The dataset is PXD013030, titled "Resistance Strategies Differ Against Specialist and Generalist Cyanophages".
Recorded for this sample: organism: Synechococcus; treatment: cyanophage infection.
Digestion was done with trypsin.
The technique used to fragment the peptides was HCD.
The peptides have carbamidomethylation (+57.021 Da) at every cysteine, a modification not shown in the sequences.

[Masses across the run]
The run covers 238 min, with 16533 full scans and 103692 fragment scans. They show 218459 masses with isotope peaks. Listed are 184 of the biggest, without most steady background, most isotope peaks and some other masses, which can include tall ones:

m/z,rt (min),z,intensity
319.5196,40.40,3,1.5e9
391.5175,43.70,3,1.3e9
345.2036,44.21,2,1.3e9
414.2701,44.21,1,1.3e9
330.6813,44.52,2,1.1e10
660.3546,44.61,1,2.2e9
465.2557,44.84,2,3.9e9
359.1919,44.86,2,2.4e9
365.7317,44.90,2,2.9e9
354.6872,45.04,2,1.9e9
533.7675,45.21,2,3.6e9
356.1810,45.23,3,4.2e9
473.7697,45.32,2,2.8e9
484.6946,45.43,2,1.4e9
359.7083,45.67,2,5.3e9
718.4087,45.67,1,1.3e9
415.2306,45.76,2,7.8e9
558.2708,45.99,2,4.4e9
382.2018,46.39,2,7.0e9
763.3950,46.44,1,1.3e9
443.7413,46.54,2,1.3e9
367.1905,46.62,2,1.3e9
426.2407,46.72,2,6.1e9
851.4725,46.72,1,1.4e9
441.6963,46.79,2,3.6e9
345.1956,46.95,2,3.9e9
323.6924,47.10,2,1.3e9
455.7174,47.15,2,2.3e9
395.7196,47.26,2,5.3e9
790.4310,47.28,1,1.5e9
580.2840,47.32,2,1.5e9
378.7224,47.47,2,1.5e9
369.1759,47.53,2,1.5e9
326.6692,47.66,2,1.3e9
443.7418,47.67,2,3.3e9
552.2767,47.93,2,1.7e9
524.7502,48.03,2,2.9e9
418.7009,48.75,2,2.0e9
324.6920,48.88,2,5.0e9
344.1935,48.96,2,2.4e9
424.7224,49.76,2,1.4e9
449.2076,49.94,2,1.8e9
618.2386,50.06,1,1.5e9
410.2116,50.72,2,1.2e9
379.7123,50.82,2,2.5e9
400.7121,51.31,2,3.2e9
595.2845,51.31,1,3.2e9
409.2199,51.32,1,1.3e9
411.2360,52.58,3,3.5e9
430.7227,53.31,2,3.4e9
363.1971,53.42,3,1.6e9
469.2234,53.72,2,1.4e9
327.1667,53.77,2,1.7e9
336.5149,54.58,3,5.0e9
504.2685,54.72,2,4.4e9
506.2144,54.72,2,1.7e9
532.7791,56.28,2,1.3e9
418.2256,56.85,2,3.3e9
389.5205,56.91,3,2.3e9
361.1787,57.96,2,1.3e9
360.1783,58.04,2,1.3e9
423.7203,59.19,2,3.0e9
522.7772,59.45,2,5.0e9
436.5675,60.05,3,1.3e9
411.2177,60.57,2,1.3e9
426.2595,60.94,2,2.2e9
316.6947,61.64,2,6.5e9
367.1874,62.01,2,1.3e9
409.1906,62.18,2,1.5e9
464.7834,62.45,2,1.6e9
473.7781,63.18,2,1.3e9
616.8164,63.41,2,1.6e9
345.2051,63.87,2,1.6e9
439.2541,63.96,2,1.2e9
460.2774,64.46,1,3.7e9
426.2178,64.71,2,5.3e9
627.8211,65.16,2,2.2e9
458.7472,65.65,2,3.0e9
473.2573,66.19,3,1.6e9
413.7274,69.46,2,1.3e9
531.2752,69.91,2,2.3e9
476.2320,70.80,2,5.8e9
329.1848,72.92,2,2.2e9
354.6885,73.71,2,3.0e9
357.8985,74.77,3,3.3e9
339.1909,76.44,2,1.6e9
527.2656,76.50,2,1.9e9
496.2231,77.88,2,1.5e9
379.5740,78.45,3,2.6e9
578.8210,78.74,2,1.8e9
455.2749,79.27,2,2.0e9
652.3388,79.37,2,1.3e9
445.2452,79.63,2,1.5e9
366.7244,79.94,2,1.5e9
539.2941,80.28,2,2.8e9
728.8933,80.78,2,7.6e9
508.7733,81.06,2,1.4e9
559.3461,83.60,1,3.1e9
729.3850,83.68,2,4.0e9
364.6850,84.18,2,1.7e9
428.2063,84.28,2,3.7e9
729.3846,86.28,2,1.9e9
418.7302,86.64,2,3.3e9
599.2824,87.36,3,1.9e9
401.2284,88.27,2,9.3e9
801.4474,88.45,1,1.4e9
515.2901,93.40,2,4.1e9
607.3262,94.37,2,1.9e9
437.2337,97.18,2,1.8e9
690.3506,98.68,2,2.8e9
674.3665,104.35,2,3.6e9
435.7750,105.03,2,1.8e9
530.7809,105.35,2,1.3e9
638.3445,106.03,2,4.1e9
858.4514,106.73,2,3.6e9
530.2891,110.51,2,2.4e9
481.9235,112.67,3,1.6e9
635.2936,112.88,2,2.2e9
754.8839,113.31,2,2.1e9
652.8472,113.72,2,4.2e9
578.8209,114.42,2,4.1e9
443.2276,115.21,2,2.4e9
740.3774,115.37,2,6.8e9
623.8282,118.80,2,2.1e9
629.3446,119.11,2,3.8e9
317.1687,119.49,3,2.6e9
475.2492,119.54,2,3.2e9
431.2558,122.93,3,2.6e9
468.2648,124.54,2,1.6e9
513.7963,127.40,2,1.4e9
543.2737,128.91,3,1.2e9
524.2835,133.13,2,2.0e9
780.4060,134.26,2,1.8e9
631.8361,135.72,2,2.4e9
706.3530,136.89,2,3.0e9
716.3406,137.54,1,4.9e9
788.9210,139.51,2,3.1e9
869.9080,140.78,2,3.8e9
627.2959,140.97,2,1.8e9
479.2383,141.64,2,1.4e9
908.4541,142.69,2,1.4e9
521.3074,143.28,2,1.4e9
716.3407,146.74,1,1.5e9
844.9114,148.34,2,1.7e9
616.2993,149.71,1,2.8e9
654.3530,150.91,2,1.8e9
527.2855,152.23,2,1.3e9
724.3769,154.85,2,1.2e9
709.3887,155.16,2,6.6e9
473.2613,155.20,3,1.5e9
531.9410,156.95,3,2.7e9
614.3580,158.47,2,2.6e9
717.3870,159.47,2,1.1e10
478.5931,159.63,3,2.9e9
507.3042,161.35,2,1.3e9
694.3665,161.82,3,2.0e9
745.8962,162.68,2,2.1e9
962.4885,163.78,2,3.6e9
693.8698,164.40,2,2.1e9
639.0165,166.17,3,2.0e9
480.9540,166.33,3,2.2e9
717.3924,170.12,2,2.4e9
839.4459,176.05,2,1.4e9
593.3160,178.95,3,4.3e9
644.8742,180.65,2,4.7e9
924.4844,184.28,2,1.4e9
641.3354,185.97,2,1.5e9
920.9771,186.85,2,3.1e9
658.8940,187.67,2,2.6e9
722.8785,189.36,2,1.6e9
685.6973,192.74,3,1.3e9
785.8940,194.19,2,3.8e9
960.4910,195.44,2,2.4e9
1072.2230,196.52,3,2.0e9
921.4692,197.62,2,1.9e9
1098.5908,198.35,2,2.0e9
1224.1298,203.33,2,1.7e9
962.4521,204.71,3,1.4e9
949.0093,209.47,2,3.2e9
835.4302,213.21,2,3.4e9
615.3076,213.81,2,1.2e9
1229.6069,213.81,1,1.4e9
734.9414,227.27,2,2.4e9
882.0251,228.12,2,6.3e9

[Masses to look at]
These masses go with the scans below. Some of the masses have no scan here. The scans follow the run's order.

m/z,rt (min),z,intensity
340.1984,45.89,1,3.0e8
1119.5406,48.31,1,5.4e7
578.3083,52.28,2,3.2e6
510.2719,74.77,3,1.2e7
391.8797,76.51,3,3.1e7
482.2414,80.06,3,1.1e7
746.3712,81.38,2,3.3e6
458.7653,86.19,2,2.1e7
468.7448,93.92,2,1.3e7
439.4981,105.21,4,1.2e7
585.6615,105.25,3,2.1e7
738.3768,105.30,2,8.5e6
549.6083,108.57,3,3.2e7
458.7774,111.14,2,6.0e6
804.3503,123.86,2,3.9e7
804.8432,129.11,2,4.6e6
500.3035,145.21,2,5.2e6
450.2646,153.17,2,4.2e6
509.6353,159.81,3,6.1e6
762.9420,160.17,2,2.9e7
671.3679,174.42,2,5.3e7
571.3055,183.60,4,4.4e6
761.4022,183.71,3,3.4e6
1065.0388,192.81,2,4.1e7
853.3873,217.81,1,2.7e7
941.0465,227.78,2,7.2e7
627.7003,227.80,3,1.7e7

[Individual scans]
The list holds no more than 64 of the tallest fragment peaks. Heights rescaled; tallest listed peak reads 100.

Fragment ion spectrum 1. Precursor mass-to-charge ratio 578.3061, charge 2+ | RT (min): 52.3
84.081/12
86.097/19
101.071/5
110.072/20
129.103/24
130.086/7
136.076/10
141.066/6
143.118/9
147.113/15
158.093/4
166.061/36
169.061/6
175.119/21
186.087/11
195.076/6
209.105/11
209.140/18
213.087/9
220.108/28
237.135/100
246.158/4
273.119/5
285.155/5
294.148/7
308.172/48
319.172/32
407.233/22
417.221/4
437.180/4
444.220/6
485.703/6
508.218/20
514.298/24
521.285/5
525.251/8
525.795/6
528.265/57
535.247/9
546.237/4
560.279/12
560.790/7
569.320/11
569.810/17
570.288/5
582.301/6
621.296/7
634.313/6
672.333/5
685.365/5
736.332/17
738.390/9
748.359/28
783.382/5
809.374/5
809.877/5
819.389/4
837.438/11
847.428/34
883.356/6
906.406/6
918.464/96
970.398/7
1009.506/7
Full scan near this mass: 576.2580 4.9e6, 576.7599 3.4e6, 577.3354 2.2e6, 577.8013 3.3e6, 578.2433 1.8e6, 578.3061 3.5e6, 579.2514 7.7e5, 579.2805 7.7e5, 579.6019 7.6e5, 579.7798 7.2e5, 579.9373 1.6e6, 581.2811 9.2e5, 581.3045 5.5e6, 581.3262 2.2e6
What each peak is: {"imm. H": 110.072, "y1-NH3": 158.093, "y1": 175.119, "HA internal": 209.105, "a2": 209.140, "b2": 237.135, "AVN internal": 285.155, "b3": 308.172, "y3": 319.172, "b5": 521.285, "y10++": 528.265, "y5": 535.247, "y6": 634.313, "y7": 748.359, "y8": 847.428, "y9": 918.464}
Peptide: VHAVNVTDGSR selected as M+1, probability 90%

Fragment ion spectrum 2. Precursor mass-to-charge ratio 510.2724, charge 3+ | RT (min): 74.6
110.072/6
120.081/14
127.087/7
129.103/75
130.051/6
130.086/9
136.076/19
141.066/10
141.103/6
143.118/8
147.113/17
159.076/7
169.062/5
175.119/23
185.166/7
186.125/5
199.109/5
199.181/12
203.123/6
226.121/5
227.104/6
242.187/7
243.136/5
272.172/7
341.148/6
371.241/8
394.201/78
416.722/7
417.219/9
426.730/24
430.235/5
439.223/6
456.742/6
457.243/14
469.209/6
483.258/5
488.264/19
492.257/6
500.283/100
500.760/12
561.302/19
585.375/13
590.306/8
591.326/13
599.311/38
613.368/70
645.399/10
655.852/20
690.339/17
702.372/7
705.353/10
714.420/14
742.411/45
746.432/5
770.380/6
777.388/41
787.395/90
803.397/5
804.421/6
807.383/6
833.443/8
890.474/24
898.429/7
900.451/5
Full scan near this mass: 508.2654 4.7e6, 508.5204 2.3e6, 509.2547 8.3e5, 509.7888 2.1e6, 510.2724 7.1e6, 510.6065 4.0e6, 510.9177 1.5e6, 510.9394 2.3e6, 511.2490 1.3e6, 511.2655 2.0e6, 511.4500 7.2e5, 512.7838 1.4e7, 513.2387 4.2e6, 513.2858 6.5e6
What each peak is: {"y1-H2O": 129.103, "y1-NH3": 130.086, "y1": 147.113, "b3++": 186.125, "EP-CO internal": 199.109, "EP internal": 227.104, "LE internal": 243.136, "PEN internal": 341.148, "b3": 371.241, "y7++": 394.201, "b4-NH3": 483.258, "b4": 500.283, "y5": 561.302, "a5": 585.375, "b5": 613.368, "y6": 690.339, "a6": 714.420, "b6": 742.411, "y7": 787.395, "y8-H2O": 898.429}
Peptide: RTLEIEPENQTAK, probability 99%

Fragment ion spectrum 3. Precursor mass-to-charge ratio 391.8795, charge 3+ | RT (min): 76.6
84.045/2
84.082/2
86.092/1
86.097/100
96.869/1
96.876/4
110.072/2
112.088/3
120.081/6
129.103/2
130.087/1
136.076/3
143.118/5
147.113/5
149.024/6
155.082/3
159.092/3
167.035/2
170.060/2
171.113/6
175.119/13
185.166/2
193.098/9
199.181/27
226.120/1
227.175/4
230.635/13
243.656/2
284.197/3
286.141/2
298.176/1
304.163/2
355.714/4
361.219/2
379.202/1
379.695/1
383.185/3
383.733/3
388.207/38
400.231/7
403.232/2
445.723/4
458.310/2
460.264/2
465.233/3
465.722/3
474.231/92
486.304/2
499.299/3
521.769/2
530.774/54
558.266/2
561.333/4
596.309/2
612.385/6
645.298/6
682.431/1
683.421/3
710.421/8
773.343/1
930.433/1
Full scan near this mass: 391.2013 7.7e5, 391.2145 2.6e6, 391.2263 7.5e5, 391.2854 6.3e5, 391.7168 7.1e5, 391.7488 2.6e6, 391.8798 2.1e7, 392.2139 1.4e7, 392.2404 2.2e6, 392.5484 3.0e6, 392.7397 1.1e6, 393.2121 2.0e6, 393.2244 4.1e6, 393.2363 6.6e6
What each peak is: {"imm. E-H2O": 84.045, "imm. L/I": 86.097, "imm. R-NH3": 112.088, "IG-CO internal": 143.118, "IG internal": 171.113, "y1": 175.119, "a2": 199.181, "b2": 227.175, "y3++": 230.635, "b3": 284.197, "IGD internal": 286.141, "y2": 304.163, "y6-H2O++": 379.202, "y6-NH3++": 379.695, "y6++": 388.207, "y7++": 445.723, "y3": 460.264, "y8-NH3++": 465.722, "y8++": 474.231, "y9-H2O++": 521.769, "y9++": 530.774, "y4-NH3": 558.266, "y5-NH3": 645.298, "y8-NH3": 930.433}
Peptide: IIGDLSDRER, probability 99%

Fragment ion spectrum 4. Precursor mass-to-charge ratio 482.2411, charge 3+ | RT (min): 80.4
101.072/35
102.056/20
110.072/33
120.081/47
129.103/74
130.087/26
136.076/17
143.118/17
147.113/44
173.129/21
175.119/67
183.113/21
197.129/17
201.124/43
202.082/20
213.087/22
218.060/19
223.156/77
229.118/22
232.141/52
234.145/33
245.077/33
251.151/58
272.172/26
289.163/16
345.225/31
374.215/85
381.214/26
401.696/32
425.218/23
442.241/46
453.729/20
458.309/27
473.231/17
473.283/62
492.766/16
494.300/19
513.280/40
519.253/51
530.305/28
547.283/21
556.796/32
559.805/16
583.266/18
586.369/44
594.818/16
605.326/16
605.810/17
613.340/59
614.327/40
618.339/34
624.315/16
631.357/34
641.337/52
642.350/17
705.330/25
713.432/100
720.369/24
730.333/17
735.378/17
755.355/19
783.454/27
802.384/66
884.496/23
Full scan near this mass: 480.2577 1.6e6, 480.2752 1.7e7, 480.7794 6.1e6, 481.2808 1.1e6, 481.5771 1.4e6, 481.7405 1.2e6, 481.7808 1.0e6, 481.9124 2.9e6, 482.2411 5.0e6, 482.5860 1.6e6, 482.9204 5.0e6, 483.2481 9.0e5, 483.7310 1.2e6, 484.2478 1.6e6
What each peak is: {"imm. Q": 101.072, "imm. E": 102.056, "y1": 175.119, "y6++": 401.696, "b4-NH3": 425.218, "b4": 442.241, "b8-H2O++": 453.729, "b5": 513.280, "y4": 519.253, "a6": 613.340, "b6-NH3": 624.315, "b6": 641.337, "y5": 705.330, "y6": 802.384}
Peptide: RGVEAQPWTQDR selected as M+2, probability 90%

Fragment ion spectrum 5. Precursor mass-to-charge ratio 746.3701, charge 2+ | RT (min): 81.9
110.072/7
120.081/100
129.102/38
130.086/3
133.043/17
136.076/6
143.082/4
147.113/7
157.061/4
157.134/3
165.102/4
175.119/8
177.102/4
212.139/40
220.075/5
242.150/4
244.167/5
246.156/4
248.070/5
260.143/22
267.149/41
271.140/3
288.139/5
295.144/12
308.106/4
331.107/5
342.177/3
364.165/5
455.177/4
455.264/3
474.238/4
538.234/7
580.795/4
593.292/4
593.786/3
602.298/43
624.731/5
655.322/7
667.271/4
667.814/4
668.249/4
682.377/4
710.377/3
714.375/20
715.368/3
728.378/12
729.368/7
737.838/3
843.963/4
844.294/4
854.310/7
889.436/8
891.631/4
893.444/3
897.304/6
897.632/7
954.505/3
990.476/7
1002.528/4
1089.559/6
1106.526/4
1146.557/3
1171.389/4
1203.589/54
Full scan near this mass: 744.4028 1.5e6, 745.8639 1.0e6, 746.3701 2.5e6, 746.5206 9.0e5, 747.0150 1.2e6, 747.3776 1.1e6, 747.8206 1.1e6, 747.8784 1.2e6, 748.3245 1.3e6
What each peak is: {"y1-H2O": 129.102, "y1-NH3": 130.086, "imm. C(cam)": 133.043, "y1": 147.113, "y4-CH4SO": 474.238, "y4": 538.234, "y10-H2O++": 593.292, "y10-NH3++": 593.786, "y10++": 602.298, "y5": 667.271, "y7": 893.444, "b8": 954.505, "y9": 1089.559, "y10": 1203.589}
Peptide: KCNPVLLEPM(ox)M(ox)K, probability 95%

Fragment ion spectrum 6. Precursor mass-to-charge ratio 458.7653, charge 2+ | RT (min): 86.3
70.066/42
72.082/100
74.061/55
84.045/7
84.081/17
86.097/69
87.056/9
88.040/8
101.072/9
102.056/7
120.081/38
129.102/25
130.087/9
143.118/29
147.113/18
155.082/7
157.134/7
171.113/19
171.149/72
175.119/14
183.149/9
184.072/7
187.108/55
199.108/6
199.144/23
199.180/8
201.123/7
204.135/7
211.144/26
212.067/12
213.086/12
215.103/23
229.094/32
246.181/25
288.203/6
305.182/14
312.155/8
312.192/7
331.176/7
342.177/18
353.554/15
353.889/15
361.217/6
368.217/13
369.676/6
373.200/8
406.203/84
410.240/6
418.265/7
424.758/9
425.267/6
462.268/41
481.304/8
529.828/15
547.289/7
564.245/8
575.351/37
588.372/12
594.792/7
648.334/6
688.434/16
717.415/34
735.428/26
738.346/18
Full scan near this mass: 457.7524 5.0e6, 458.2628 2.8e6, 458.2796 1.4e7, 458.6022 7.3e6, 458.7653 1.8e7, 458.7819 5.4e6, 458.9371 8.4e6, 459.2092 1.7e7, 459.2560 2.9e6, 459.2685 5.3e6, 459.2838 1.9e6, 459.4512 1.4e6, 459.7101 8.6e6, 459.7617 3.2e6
What each peak is: {"imm. V": 72.082, "imm. T": 74.061, "imm. L/I": 86.097, "a1": 87.056, "y1": 175.119, "b2-NH3": 212.067, "b2": 229.094, "b3": 342.177, "y3": 361.217, "y4": 462.268, "y5": 575.351, "y6": 688.434}
Peptide: NNLITVSR, probability 99%
Probably mixed in: VVEAVLTGK (2+, m/z 458.28): y1 147.113, b2 199.144, y2 204.135, y3 305.182, y4 418.265, y6 588.372, y7 717.415

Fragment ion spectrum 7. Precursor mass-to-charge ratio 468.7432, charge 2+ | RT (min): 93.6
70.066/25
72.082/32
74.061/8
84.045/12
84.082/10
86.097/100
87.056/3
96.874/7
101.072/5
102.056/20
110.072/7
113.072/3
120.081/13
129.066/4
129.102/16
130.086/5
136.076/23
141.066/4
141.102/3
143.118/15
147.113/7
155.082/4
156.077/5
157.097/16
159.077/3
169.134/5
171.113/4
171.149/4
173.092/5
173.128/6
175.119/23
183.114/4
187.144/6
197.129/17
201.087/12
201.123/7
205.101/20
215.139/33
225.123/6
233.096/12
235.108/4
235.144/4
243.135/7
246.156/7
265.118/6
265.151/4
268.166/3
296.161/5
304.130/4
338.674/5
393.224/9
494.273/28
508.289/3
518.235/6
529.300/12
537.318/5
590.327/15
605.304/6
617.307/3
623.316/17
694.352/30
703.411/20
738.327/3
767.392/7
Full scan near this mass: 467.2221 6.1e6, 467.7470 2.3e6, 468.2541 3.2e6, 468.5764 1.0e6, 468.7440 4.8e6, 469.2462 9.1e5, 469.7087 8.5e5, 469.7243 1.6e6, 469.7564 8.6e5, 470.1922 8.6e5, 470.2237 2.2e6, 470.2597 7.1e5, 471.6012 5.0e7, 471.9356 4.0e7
What each peak is: {"imm. T": 74.061, "imm. E-H2O": 84.045, "imm. L/I": 86.097, "a1": 102.056, "imm. F": 120.081, "AE-CO internal": 173.092, "y1": 175.119, "AE internal": 201.087, "a2": 215.139, "b2-H2O": 225.123, "b2": 243.135, "y2": 246.156, "b3-H2O": 296.161, "y6-H2O++": 338.674, "y3": 393.224, "y4": 494.273, "y5-H2O": 605.304, "y5": 623.316, "y6": 694.352}
Peptide: ELAETFAR, probability 99%

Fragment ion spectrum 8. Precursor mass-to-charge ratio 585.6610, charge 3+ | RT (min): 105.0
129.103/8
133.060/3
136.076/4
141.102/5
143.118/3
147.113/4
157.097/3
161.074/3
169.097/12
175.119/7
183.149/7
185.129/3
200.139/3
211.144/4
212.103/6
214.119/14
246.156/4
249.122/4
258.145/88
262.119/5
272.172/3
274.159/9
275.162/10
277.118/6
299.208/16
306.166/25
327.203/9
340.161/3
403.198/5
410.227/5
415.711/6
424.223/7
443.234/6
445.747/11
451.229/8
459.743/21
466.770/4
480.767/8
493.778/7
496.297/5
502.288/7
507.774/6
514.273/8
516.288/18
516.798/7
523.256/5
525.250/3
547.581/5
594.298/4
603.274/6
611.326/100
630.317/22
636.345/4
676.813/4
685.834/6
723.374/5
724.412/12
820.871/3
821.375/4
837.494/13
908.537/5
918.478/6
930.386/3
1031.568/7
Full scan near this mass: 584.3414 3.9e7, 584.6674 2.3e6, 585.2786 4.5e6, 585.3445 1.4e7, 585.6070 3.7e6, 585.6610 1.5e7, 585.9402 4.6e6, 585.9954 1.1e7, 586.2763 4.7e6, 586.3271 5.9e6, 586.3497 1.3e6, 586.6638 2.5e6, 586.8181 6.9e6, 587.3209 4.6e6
What each peak is: {"PA-CO internal": 141.102, "PA internal": 169.097, "y1": 175.119, "LP-CO internal": 183.149, "LA internal": 185.129, "LP internal": 211.144, "PN internal": 212.103, "y2": 272.172, "y6++": 306.166, "PAGN internal": 340.161, "b7-NH3++": 415.711, "b7++": 424.223, "y4": 443.234, "b8-NH3++": 451.229, "b8++": 459.743, "b9-NH3++": 507.774, "y5": 514.273, "b9++": 516.288, "b4": 523.256, "y6-NH3": 594.298, "y6": 611.326, "y7": 724.412, "y8": 837.494, "y9": 908.537, "b8": 918.478, "b9": 1031.568}
Peptide: HKQEPNLALLPAGNPR, probability 99%

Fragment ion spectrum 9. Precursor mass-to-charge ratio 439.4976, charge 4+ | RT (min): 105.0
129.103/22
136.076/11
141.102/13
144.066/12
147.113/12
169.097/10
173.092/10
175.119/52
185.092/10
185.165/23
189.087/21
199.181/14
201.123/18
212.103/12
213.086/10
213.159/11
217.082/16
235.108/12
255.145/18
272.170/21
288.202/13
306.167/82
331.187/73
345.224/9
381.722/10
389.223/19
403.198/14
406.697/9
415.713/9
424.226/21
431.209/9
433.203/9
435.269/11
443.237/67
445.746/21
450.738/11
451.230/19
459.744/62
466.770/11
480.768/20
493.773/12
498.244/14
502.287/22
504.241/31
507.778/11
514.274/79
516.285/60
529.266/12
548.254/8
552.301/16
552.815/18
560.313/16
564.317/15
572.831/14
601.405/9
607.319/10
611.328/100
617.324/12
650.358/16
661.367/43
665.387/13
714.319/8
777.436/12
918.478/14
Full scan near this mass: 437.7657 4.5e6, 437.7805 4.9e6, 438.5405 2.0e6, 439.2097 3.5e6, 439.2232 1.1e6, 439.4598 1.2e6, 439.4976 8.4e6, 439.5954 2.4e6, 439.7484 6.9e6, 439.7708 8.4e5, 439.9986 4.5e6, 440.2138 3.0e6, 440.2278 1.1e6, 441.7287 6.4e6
The same neutral mass as scan 8, in a different charge state and at about the same time. Shared peaks include scan 8's b8++, b9++, y1, y2, y4, y5, y6 and y6++.
What each peak is: {"PA-CO internal": 141.102, "PA internal": 169.097, "y1": 175.119, "PN internal": 212.103, "y2-NH3": 255.145, "y2": 272.170, "y6++": 306.167, "b7-NH3++": 415.713, "b7++": 424.226, "y4": 443.237, "b8-H2O++": 450.738, "b8-NH3++": 451.230, "b8++": 459.744, "b9-NH3++": 507.778, "y5": 514.274, "b9++": 516.285, "b10-NH3++": 564.317, "b10++": 572.831, "y6": 611.328, "b8": 918.478}
Peptide: HKQEPNLALLPAGNPR, probability 99%

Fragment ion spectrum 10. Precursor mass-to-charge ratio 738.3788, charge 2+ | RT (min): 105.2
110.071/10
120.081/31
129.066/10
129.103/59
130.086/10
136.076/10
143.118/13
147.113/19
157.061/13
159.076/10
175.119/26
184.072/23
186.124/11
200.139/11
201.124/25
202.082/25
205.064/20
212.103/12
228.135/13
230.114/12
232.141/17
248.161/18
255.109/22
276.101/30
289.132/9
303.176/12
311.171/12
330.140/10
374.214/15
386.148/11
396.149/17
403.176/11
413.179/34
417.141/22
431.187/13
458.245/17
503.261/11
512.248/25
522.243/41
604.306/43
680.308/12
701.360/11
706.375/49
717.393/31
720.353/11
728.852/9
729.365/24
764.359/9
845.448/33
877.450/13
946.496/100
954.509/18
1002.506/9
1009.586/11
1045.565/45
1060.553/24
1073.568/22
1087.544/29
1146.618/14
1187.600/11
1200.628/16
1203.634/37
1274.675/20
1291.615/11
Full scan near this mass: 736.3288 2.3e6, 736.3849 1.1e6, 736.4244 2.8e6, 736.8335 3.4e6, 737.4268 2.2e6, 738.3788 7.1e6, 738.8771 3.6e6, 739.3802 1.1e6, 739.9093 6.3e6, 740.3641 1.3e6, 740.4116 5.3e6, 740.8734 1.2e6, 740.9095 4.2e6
Relative to scan 5, this peptide measures about 15.98 Da lighter. Recurring here: that scan's b8 and y1. Shifted by that mass: that scan's y4 to 522.243, y7 to 877.450, y9 to 1073.568, y10 to 1187.600.
What each peak is: {"y1-H2O": 129.103, "y1-NH3": 130.086, "y1": 147.113, "b2": 289.132, "b3-NH3": 386.148, "b3": 403.176, "y4-CH4SO": 458.245, "y4": 522.243, "prec-CH4SO++": 706.375, "prec-H2O++": 729.365, "y6": 764.359, "y7": 877.450, "b8": 954.509, "y9": 1073.568, "y10": 1187.600}
Peptide: KCNPVLLEPM(ox)MK, probability 50%; alternatively KCNPVLLEPMM(ox)K, probability 35%
Positional isomers that this scan does not fully resolve.

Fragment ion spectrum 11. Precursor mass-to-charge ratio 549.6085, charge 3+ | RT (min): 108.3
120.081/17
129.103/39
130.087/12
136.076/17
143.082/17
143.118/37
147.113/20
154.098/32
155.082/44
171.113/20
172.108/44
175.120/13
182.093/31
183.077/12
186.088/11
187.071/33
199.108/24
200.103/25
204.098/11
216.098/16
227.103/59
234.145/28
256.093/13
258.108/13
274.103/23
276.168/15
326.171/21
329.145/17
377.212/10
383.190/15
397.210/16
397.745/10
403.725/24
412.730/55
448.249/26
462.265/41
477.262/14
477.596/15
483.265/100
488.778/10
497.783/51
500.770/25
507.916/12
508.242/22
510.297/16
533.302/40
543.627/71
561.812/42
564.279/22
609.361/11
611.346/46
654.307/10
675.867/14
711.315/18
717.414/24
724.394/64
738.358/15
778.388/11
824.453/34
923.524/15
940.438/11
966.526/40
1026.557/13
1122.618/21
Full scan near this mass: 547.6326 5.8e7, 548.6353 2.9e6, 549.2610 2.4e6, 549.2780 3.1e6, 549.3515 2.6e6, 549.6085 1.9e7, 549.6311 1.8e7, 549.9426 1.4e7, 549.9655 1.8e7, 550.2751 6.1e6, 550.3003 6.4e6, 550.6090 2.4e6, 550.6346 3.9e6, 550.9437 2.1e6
What each peak is: {"imm. Y": 136.076, "a2": 143.118, "b2": 171.113, "y1": 175.120, "y2": 276.168, "y13++": 738.358, "y8": 940.438}
Peptide: AVGIEHVYVATDDTR selected as M+1, probability 25%; alternatively TYRVAM(ox)SGLNDLYK, probability 5%; alternatively anything else, probability 70%
The fragments do not clearly separate these candidates.

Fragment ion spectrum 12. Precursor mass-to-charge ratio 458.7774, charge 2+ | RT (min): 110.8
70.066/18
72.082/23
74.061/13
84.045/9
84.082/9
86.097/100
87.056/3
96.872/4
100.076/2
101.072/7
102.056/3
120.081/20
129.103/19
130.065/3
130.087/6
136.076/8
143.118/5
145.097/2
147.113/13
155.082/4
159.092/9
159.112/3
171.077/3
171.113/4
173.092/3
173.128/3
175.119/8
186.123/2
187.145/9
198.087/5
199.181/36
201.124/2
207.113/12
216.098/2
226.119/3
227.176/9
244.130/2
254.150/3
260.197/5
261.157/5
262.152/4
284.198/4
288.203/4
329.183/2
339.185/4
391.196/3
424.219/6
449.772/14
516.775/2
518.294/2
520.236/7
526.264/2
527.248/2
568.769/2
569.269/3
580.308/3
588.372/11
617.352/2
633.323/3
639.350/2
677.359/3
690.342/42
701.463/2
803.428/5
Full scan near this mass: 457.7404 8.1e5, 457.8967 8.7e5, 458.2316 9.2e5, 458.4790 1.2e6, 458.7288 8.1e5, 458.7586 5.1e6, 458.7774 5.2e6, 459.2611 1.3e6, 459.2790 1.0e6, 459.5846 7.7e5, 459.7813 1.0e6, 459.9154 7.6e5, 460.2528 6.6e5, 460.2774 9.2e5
What each peak is: {"imm. Q-NH3": 84.045, "imm. K-NH3": 84.082, "imm. L/I": 86.097, "a1": 101.072, "y1-H2O": 129.103, "y1-NH3": 130.087, "y1": 147.113, "b2-H2O": 198.087, "b2": 216.098, "y2": 260.197, "b3": 329.183, "prec-H2O++": 449.772, "b6-H2O": 526.264, "b6-NH3": 527.248, "y6": 588.372, "b7-H2O": 639.350, "y7": 701.463}
Peptide: QSIGSALLK, probability 95%
Probably mixed in: LLGLEESR (2+, m/z 458.76): y1 175.119, b2 227.176, y2 262.152, b3 284.198, y3 391.196, y4 520.236, y5 633.323, y6 690.342, y7 803.428

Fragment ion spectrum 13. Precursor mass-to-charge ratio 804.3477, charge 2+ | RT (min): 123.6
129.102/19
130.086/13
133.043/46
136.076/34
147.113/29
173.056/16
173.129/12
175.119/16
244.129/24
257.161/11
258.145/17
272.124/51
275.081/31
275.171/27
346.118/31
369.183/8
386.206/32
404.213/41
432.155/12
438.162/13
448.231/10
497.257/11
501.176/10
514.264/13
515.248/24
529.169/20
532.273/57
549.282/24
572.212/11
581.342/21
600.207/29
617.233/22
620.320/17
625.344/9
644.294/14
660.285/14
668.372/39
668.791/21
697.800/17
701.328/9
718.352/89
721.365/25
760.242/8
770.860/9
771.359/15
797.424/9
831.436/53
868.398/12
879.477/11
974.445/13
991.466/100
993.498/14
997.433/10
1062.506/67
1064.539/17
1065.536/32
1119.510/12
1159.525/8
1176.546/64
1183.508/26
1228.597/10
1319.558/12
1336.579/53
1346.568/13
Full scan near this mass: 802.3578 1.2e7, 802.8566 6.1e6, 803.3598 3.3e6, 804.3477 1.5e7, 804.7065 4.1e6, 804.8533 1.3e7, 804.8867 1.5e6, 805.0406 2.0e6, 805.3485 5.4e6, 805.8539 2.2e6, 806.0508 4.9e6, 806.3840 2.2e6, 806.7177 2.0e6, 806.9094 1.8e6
What each peak is: {"y1-H2O": 129.102, "y1-NH3": 130.086, "imm. C(cam)": 133.043, "y1": 147.113, "b2": 173.056, "a3": 244.129, "y2-H2O": 257.161, "y2-NH3": 258.145, "b3": 272.124, "CN internal": 275.081, "y2": 275.171, "CNA internal": 346.118, "y3-H2O": 386.206, "y3": 404.213, "b4": 432.155, "y4-H2O": 514.264, "y4-NH3": 515.248, "b5-NH3": 529.169, "y4": 532.273, "b6-NH3": 600.207, "b6": 617.233, "y10-NH3++": 660.285, "y10++": 668.791, "y5-NH3": 701.328, "y5": 718.352, "b7-NH3": 760.242, "y6": 831.436, "y7-NH3": 974.445, "y7": 991.466, "y8": 1062.506, "y9-NH3": 1159.525, "y9": 1176.546, "y10-NH3": 1319.558, "y10": 1336.579}
Peptide: DGVCNACLWQEQK, probability 90%

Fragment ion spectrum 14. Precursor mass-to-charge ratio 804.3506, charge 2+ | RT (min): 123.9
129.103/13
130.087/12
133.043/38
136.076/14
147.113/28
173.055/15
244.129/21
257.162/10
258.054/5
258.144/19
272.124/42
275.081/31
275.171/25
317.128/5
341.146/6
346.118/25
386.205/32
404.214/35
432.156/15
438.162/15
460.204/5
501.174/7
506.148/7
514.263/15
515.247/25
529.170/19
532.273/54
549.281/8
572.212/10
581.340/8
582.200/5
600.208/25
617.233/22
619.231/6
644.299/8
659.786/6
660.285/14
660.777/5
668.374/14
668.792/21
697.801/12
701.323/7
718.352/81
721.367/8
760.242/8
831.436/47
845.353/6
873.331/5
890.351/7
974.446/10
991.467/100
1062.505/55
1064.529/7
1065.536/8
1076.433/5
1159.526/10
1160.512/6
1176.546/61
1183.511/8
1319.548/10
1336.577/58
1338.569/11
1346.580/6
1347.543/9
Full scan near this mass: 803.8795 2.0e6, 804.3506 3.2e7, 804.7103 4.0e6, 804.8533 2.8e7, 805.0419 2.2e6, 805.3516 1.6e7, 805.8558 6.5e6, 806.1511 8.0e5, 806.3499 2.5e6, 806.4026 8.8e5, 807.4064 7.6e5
Same precursor as scan 13 and at about the same time. The peaks in common include scan 13's y4, y5, y6, y7, y8, y9, y10 and y10++.
What each peak is: {"y1-H2O": 129.103, "y1-NH3": 130.087, "imm. C(cam)": 133.043, "y1": 147.113, "b2": 173.055, "a3": 244.129, "y2-H2O": 257.162, "y2-NH3": 258.144, "b3": 272.124, "CN internal": 275.081, "y2": 275.171, "GVC internal": 317.128, "CNA internal": 346.118, "y3-H2O": 386.205, "y3": 404.214, "b4": 432.156, "CLW internal": 460.204, "CNAC internal": 506.148, "y4-H2O": 514.263, "y4-NH3": 515.247, "b5-NH3": 529.170, "y4": 532.273, "b6-NH3": 600.208, "b6": 617.233, "y10-H2O++": 659.786, "y10-NH3++": 660.285, "y10++": 668.792, "y5-NH3": 701.323, "y5": 718.352, "b7-NH3": 760.242, "y6": 831.436, "b8-NH3": 873.331, "b8": 890.351, "y7-NH3": 974.446, "y7": 991.467, "y8": 1062.505, "b9": 1076.433, "y9-NH3": 1159.526, "y9": 1176.546, "y10-NH3": 1319.548, "y10": 1336.577}
Peptide: DGVCNACLWQEQK, probability 99%

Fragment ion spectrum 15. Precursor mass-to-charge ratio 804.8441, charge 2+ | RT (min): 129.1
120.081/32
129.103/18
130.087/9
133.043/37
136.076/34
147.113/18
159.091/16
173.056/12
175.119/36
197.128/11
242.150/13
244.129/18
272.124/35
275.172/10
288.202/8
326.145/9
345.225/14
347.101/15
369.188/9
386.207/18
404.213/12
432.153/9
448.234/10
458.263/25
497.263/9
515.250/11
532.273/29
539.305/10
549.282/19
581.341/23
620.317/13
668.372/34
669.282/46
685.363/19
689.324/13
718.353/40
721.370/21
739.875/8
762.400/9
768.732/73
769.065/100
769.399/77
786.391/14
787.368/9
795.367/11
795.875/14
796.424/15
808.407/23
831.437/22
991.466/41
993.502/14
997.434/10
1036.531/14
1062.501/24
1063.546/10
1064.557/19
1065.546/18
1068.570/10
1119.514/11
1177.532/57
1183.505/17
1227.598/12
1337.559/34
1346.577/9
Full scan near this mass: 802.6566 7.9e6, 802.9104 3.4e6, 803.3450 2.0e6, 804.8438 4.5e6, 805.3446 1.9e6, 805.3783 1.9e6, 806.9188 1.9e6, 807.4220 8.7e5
Compared with scan 14, this peptide measures about 0.99 Da heavier. The peaks in common include scan 14's y1, y2, y3, y4, y5, y6, y7 and y8. Moved by the same mass, divided by the ion's charge: that scan's y9 to 1177.532, y10 to 1337.559, y10++ to 669.282.
What each peak is: {"y1-H2O": 129.103, "y1-NH3": 130.087, "imm. C(cam)": 133.043, "y1": 147.113, "imm. W": 159.091, "b2": 173.056, "a3": 244.129, "b3": 272.124, "y2": 275.172, "CN(deam)A internal": 347.101, "y3-H2O": 386.207, "y3": 404.213, "b4": 432.153, "y4-NH3": 515.250, "y4": 532.273, "y10++": 669.282, "y5": 718.353, "y6": 831.437, "y7": 991.466, "y8": 1062.501, "y9": 1177.532, "y10": 1337.559}
Peptide: DGVCN(deam)ACLWQEQK, probability 99%

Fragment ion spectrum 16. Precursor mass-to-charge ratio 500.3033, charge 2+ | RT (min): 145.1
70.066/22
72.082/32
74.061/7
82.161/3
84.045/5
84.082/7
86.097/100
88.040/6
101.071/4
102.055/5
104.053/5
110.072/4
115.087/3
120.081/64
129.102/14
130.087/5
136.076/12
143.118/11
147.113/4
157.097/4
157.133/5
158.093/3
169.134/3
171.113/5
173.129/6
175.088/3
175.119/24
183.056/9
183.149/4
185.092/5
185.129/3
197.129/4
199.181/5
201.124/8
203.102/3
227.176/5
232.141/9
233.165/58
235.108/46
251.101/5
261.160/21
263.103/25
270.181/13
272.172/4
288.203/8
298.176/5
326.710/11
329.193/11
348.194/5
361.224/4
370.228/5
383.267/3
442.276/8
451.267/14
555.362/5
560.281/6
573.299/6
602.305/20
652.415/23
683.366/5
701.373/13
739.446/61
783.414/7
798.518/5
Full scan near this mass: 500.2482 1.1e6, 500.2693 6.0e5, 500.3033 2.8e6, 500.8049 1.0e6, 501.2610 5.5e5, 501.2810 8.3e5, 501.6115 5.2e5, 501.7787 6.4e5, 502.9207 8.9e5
What each peak is: {"imm. P": 70.066, "imm. L/I": 86.097, "imm. F": 120.081, "IG-CO internal": 143.118, "SP-CO internal": 157.097, "y1-NH3": 158.093, "IG internal": 171.113, "IS-CO internal": 173.129, "y1": 175.119, "SP internal": 185.092, "LI-CO internal": 199.181, "IS internal": 201.124, "LI internal": 227.176, "a2": 233.165, "b2": 261.160, "y2": 272.172, "ISP internal": 298.176, "y6++": 326.710, "y3": 329.193, "b3": 348.194, "y7-H2O++": 361.224, "y7++": 370.228, "y4": 442.276, "y5": 555.362, "y6": 652.415, "y7": 739.446}
Peptide: FISPLIGPR, probability 99%

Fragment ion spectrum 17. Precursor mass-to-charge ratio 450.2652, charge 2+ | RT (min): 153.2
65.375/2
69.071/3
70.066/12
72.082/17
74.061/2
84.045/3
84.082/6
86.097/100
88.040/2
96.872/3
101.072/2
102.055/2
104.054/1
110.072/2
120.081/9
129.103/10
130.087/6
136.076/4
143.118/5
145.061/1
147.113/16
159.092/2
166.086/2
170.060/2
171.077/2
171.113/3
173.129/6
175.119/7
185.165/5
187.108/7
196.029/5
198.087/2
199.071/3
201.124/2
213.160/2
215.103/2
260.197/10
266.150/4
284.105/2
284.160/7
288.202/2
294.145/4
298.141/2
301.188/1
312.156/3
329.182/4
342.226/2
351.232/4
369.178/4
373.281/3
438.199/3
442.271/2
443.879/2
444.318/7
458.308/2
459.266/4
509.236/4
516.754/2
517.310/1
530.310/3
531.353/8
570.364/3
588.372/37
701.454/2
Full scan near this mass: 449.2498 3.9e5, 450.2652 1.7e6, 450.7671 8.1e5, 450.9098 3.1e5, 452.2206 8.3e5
Relative to scan 12, this peptide measures about 17.02 Da lighter. Recurring here: that scan's y1, y2, y6 and y7. Moved by the same mass: that scan's b2 to 199.071, b3 to 312.156.
What each peak is: {"a1": 84.045, "imm. K-NH3": 84.082, "imm. L/I": 86.097, "imm. Q": 101.072, "y1-H2O": 129.103, "y1-NH3": 130.087, "IG-CO internal": 143.118, "GS internal": 145.061, "y1": 147.113, "a2": 171.077, "IG internal": 171.113, "SI-CO internal": 173.129, "b2": 199.071, "SI internal": 201.124, "y2": 260.197, "a3": 284.160, "b3-H2O": 294.145, "b3": 312.156, "IGSA internal": 329.182, "y7-H2O++": 342.226, "y7++": 351.232, "b4": 369.178, "y3": 373.281, "b5-H2O": 438.199, "y4": 444.318, "b6-H2O": 509.236, "y5": 531.353, "y6-H2O": 570.364, "y6": 588.372, "y7": 701.454}
Peptide: (pyro)-QSIGSALLK, probability 99%

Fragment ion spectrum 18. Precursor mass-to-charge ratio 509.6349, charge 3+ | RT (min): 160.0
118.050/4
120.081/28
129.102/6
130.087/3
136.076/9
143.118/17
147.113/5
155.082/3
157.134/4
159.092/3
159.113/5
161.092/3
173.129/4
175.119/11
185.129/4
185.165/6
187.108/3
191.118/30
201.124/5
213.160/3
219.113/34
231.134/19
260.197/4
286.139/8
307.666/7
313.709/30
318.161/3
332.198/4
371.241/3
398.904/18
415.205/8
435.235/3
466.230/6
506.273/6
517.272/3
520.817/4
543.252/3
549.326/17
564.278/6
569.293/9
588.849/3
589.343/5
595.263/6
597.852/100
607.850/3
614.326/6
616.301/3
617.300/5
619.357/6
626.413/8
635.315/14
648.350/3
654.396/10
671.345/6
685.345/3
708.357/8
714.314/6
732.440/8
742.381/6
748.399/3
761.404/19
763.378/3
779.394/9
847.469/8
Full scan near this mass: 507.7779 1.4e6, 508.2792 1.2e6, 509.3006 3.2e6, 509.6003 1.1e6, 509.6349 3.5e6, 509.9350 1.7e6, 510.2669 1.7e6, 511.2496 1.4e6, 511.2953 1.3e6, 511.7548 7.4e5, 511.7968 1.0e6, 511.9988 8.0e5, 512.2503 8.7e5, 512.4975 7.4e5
What each peak is: {"y1": 175.119, "a2": 185.165, "b2": 213.160, "y6++": 307.666, "y5": 517.272, "y6": 614.326, "y14-NH3++": 648.350, "y7": 671.345, "y8": 742.381}
Peptide: LVSTLGLVAGPGGIDR selected as M+2, probability 85%; alternatively anything else, probability 15%

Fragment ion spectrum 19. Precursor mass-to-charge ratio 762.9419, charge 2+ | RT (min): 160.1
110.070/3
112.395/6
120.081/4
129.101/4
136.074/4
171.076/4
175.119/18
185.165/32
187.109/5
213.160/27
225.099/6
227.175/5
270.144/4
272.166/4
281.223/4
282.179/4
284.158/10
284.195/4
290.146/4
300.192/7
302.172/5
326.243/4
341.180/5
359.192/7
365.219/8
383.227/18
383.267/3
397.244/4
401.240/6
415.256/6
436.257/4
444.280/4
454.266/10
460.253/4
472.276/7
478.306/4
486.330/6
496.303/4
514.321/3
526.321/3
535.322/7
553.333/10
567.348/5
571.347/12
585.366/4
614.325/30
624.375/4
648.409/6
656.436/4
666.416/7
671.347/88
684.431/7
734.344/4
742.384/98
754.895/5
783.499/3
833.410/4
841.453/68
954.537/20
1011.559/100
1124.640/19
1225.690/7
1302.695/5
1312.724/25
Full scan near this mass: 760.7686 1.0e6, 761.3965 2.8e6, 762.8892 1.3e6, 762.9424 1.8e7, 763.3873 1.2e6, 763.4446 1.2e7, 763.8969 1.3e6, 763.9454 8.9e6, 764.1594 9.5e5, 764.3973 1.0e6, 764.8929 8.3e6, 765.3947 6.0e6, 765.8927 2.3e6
What each peak is: {"y1": 175.119, "a2": 185.165, "VS internal": 187.109, "b2": 213.160, "b3-H2O": 282.179, "STL-H2O internal": 284.158, "LGL internal": 284.195, "y2": 290.146, "b3": 300.192, "STL internal": 302.172, "STLG internal": 359.192, "b4-H2O": 383.227, "LGLV internal": 383.267, "b4": 401.240, "y4": 460.253, "a5": 486.330, "b5": 514.321, "b6-H2O": 553.333, "b6": 571.347, "y6": 614.325, "a7": 656.436, "b7-H2O": 666.416, "y7": 671.347, "b7": 684.431, "y8": 742.384, "b8": 783.499, "y9": 841.453, "y10": 954.537, "y11": 1011.559, "y12": 1124.640, "y13": 1225.690, "y14": 1312.724}
Peptide: LVSTLGLVAGPGGIDR, probability 99%

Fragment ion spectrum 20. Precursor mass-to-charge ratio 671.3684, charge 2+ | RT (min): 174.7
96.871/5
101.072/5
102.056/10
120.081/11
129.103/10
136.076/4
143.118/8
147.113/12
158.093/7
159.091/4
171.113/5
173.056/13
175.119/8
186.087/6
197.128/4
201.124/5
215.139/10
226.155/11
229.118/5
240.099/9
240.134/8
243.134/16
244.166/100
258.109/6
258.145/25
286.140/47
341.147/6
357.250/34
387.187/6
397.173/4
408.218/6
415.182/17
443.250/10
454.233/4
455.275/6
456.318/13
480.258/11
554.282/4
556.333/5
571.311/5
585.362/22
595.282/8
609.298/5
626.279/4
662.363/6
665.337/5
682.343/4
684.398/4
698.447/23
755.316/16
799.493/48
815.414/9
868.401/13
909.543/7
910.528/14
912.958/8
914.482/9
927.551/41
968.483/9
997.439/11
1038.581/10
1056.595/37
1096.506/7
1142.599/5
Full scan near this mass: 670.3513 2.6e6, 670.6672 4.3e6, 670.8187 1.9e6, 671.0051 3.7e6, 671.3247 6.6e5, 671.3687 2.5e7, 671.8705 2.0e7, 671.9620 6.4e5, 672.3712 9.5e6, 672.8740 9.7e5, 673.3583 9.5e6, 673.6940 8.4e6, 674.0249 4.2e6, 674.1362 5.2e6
What each peak is: {"imm. Q": 101.072, "imm. E": 102.056, "y1-H2O": 129.103, "GL-CO internal": 143.118, "y1": 147.113, "GL internal": 171.113, "b2": 173.056, "TL-H2O internal": 197.128, "EV-CO internal": 201.124, "TL internal": 215.139, "y2-H2O": 226.155, "EV internal": 229.118, "EQ-H2O internal": 240.099, "LE internal": 243.134, "y2": 244.166, "EQ internal": 258.109, "a3": 258.145, "b3": 286.140, "y3": 357.250, "a4": 387.187, "b4-H2O": 397.173, "b4": 415.182, "TLEV internal": 443.250, "y8-H2O++": 455.275, "y4": 456.318, "y5": 585.362, "b6-H2O": 626.279, "prec-H2O++": 662.363, "y6": 698.447, "y7": 799.493, "b8-H2O": 868.401, "y8-H2O": 909.543, "y8-NH3": 910.528, "y8": 927.551, "y9-H2O": 1038.581, "y9": 1056.595}
Peptide: DGLEQTLEVLPK, probability 99%

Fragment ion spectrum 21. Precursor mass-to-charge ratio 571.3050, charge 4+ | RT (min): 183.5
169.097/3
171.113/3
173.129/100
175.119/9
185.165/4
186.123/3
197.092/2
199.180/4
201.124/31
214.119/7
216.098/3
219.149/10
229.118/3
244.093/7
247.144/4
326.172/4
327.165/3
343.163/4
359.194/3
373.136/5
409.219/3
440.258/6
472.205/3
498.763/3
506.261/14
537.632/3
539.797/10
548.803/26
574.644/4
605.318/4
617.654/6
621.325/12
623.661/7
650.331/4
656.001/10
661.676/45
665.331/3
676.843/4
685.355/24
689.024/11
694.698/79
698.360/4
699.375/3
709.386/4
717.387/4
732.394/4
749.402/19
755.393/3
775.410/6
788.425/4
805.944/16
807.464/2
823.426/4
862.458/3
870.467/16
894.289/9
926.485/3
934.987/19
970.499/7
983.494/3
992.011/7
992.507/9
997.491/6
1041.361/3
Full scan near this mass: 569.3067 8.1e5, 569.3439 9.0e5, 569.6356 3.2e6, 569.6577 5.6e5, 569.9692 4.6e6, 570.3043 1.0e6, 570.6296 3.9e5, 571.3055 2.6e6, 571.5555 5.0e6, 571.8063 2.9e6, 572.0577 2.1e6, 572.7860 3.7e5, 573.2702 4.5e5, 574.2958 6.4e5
What each peak is: {"a2": 173.129, "y1": 175.119, "VN-CO internal": 186.123, "b2": 201.124, "VN internal": 214.119, "NE-CO internal": 216.098, "NE internal": 244.093, "VNE internal": 343.163, "NEE internal": 373.136, "VNEE internal": 472.205, "y12+++": 537.632, "y8++": 539.797, "y9++": 621.325, "y14+++": 623.661, "y15+++": 661.676, "y10-NH3++": 676.843, "y10++": 685.355, "y16+++": 694.698, "y17+++": 732.394, "y11++": 749.402, "y6": 775.410, "y12++": 805.944, "y13++": 870.467, "y14++": 934.987, "y15-NH3++": 983.494, "y15++": 992.011, "y15++ isotope": 992.507}
Peptide: SLVNEELKQYFRPEFLNR, probability 99%

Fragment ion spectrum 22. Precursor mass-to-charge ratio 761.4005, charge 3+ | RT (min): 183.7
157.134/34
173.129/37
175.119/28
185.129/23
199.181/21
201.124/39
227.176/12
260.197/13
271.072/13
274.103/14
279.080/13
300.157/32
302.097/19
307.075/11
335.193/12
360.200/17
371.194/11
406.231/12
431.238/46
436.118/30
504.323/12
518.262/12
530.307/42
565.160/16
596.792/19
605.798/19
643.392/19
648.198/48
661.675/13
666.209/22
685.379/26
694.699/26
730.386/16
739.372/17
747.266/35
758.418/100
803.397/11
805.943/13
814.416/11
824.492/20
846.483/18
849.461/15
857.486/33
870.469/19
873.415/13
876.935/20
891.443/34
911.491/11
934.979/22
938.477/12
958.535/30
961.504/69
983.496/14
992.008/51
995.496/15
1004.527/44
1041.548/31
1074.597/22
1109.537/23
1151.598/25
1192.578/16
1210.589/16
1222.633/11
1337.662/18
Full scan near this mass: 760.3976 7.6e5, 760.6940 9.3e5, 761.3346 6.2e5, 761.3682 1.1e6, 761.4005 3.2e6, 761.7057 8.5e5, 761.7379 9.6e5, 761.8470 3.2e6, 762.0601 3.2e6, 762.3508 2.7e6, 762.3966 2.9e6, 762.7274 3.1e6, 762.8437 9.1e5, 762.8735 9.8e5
Same neutral mass as scan 21, at another charge and at about the same time. Recurring here: scan 21's b2, y1, y12++, y13++, y14++, y15++, y15+++ and y16+++.
What each peak is: {"a2": 173.129, "y1": 175.119, "b2": 201.124, "y15+++": 661.675, "y16+++": 694.699, "y12++": 805.943, "y13++": 870.469, "y14++": 934.979, "y15-NH3++": 983.496, "y15++": 992.008, "b9": 1041.548}
Peptide: SLVNEELKQYFRPEFLNR, probability 90%

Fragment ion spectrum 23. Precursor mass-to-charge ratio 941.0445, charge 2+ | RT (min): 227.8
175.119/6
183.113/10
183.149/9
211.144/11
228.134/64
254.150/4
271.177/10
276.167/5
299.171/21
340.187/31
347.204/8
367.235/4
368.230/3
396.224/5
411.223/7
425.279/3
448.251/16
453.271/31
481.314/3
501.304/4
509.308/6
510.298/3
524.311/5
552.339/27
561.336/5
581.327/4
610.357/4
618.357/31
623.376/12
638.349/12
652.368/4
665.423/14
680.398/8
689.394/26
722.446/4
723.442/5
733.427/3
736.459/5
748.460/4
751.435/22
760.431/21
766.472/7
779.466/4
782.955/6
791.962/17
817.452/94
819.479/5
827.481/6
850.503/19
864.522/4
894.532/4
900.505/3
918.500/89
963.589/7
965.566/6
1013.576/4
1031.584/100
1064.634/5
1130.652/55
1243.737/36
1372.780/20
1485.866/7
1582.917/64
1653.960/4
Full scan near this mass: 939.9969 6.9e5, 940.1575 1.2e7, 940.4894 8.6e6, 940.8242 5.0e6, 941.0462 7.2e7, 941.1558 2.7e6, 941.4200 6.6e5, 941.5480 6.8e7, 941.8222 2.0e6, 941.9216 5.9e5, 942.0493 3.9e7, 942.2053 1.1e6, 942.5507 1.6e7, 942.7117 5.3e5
What each peak is: {"y1": 175.119, "PL-CO internal": 183.149, "PL internal": 211.144, "b3": 228.134, "a4": 271.177, "y2": 276.167, "b4": 299.171, "PLE internal": 340.187, "y3": 347.204, "a5": 368.230, "b5": 396.224, "APLE internal": 411.223, "y4": 448.251, "PLEL internal": 453.271, "a6": 481.314, "b6": 509.308, "PLELV internal": 552.339, "y5": 561.336, "a7": 610.357, "y6": 618.357, "b7": 638.349, "PLELVL internal": 665.423, "y7": 689.394, "a8": 723.442, "b8-H2O": 733.427, "b8": 751.435, "y8": 760.431, "y16-H2O++": 782.955, "y16++": 791.962, "y9": 817.452, "y17++": 827.481, "b9": 850.503, "y10": 918.500, "b10": 963.589, "y11-H2O": 1013.576, "y11": 1031.584, "b11": 1064.634, "y12": 1130.652, "y13": 1243.737, "y14": 1372.780, "y15": 1485.866, "y16": 1582.917, "y17": 1653.960}
Peptide: GAVAPLELVLTGAAGLTATR, probability 99%

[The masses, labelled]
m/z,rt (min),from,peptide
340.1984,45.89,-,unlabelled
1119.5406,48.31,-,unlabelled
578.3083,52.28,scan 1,VHAVNVTDGSR selected as M+1
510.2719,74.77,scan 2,RTLEIEPENQTAK
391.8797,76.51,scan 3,IIGDLSDRER
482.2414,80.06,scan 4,RGVEAQPWTQDR selected as M+2
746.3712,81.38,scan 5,KCNPVLLEPM(ox)M(ox)K
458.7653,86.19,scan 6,NNLITVSR
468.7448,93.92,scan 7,ELAETFAR
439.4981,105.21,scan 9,HKQEPNLALLPAGNPR
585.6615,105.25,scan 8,HKQEPNLALLPAGNPR
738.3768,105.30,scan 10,KCNPVLLEPM(ox)MK (site uncertain)
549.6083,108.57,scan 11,AVGIEHVYVATDDTR selected as M+1 (only a guess)
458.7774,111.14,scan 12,QSIGSALLK
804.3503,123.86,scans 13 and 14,DGVCNACLWQEQK
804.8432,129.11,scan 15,DGVCN(deam)ACLWQEQK
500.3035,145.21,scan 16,FISPLIGPR
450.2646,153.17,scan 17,(pyro)-QSIGSALLK
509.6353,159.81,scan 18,LVSTLGLVAGPGGIDR selected as M+2
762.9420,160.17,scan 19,LVSTLGLVAGPGGIDR
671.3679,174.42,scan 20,DGLEQTLEVLPK
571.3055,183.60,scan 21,SLVNEELKQYFRPEFLNR
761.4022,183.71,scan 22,SLVNEELKQYFRPEFLNR
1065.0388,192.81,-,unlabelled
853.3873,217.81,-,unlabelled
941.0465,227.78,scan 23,GAVAPLELVLTGAAGLTATR
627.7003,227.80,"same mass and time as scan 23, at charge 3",GAVAPLELVLTGAAGLTATR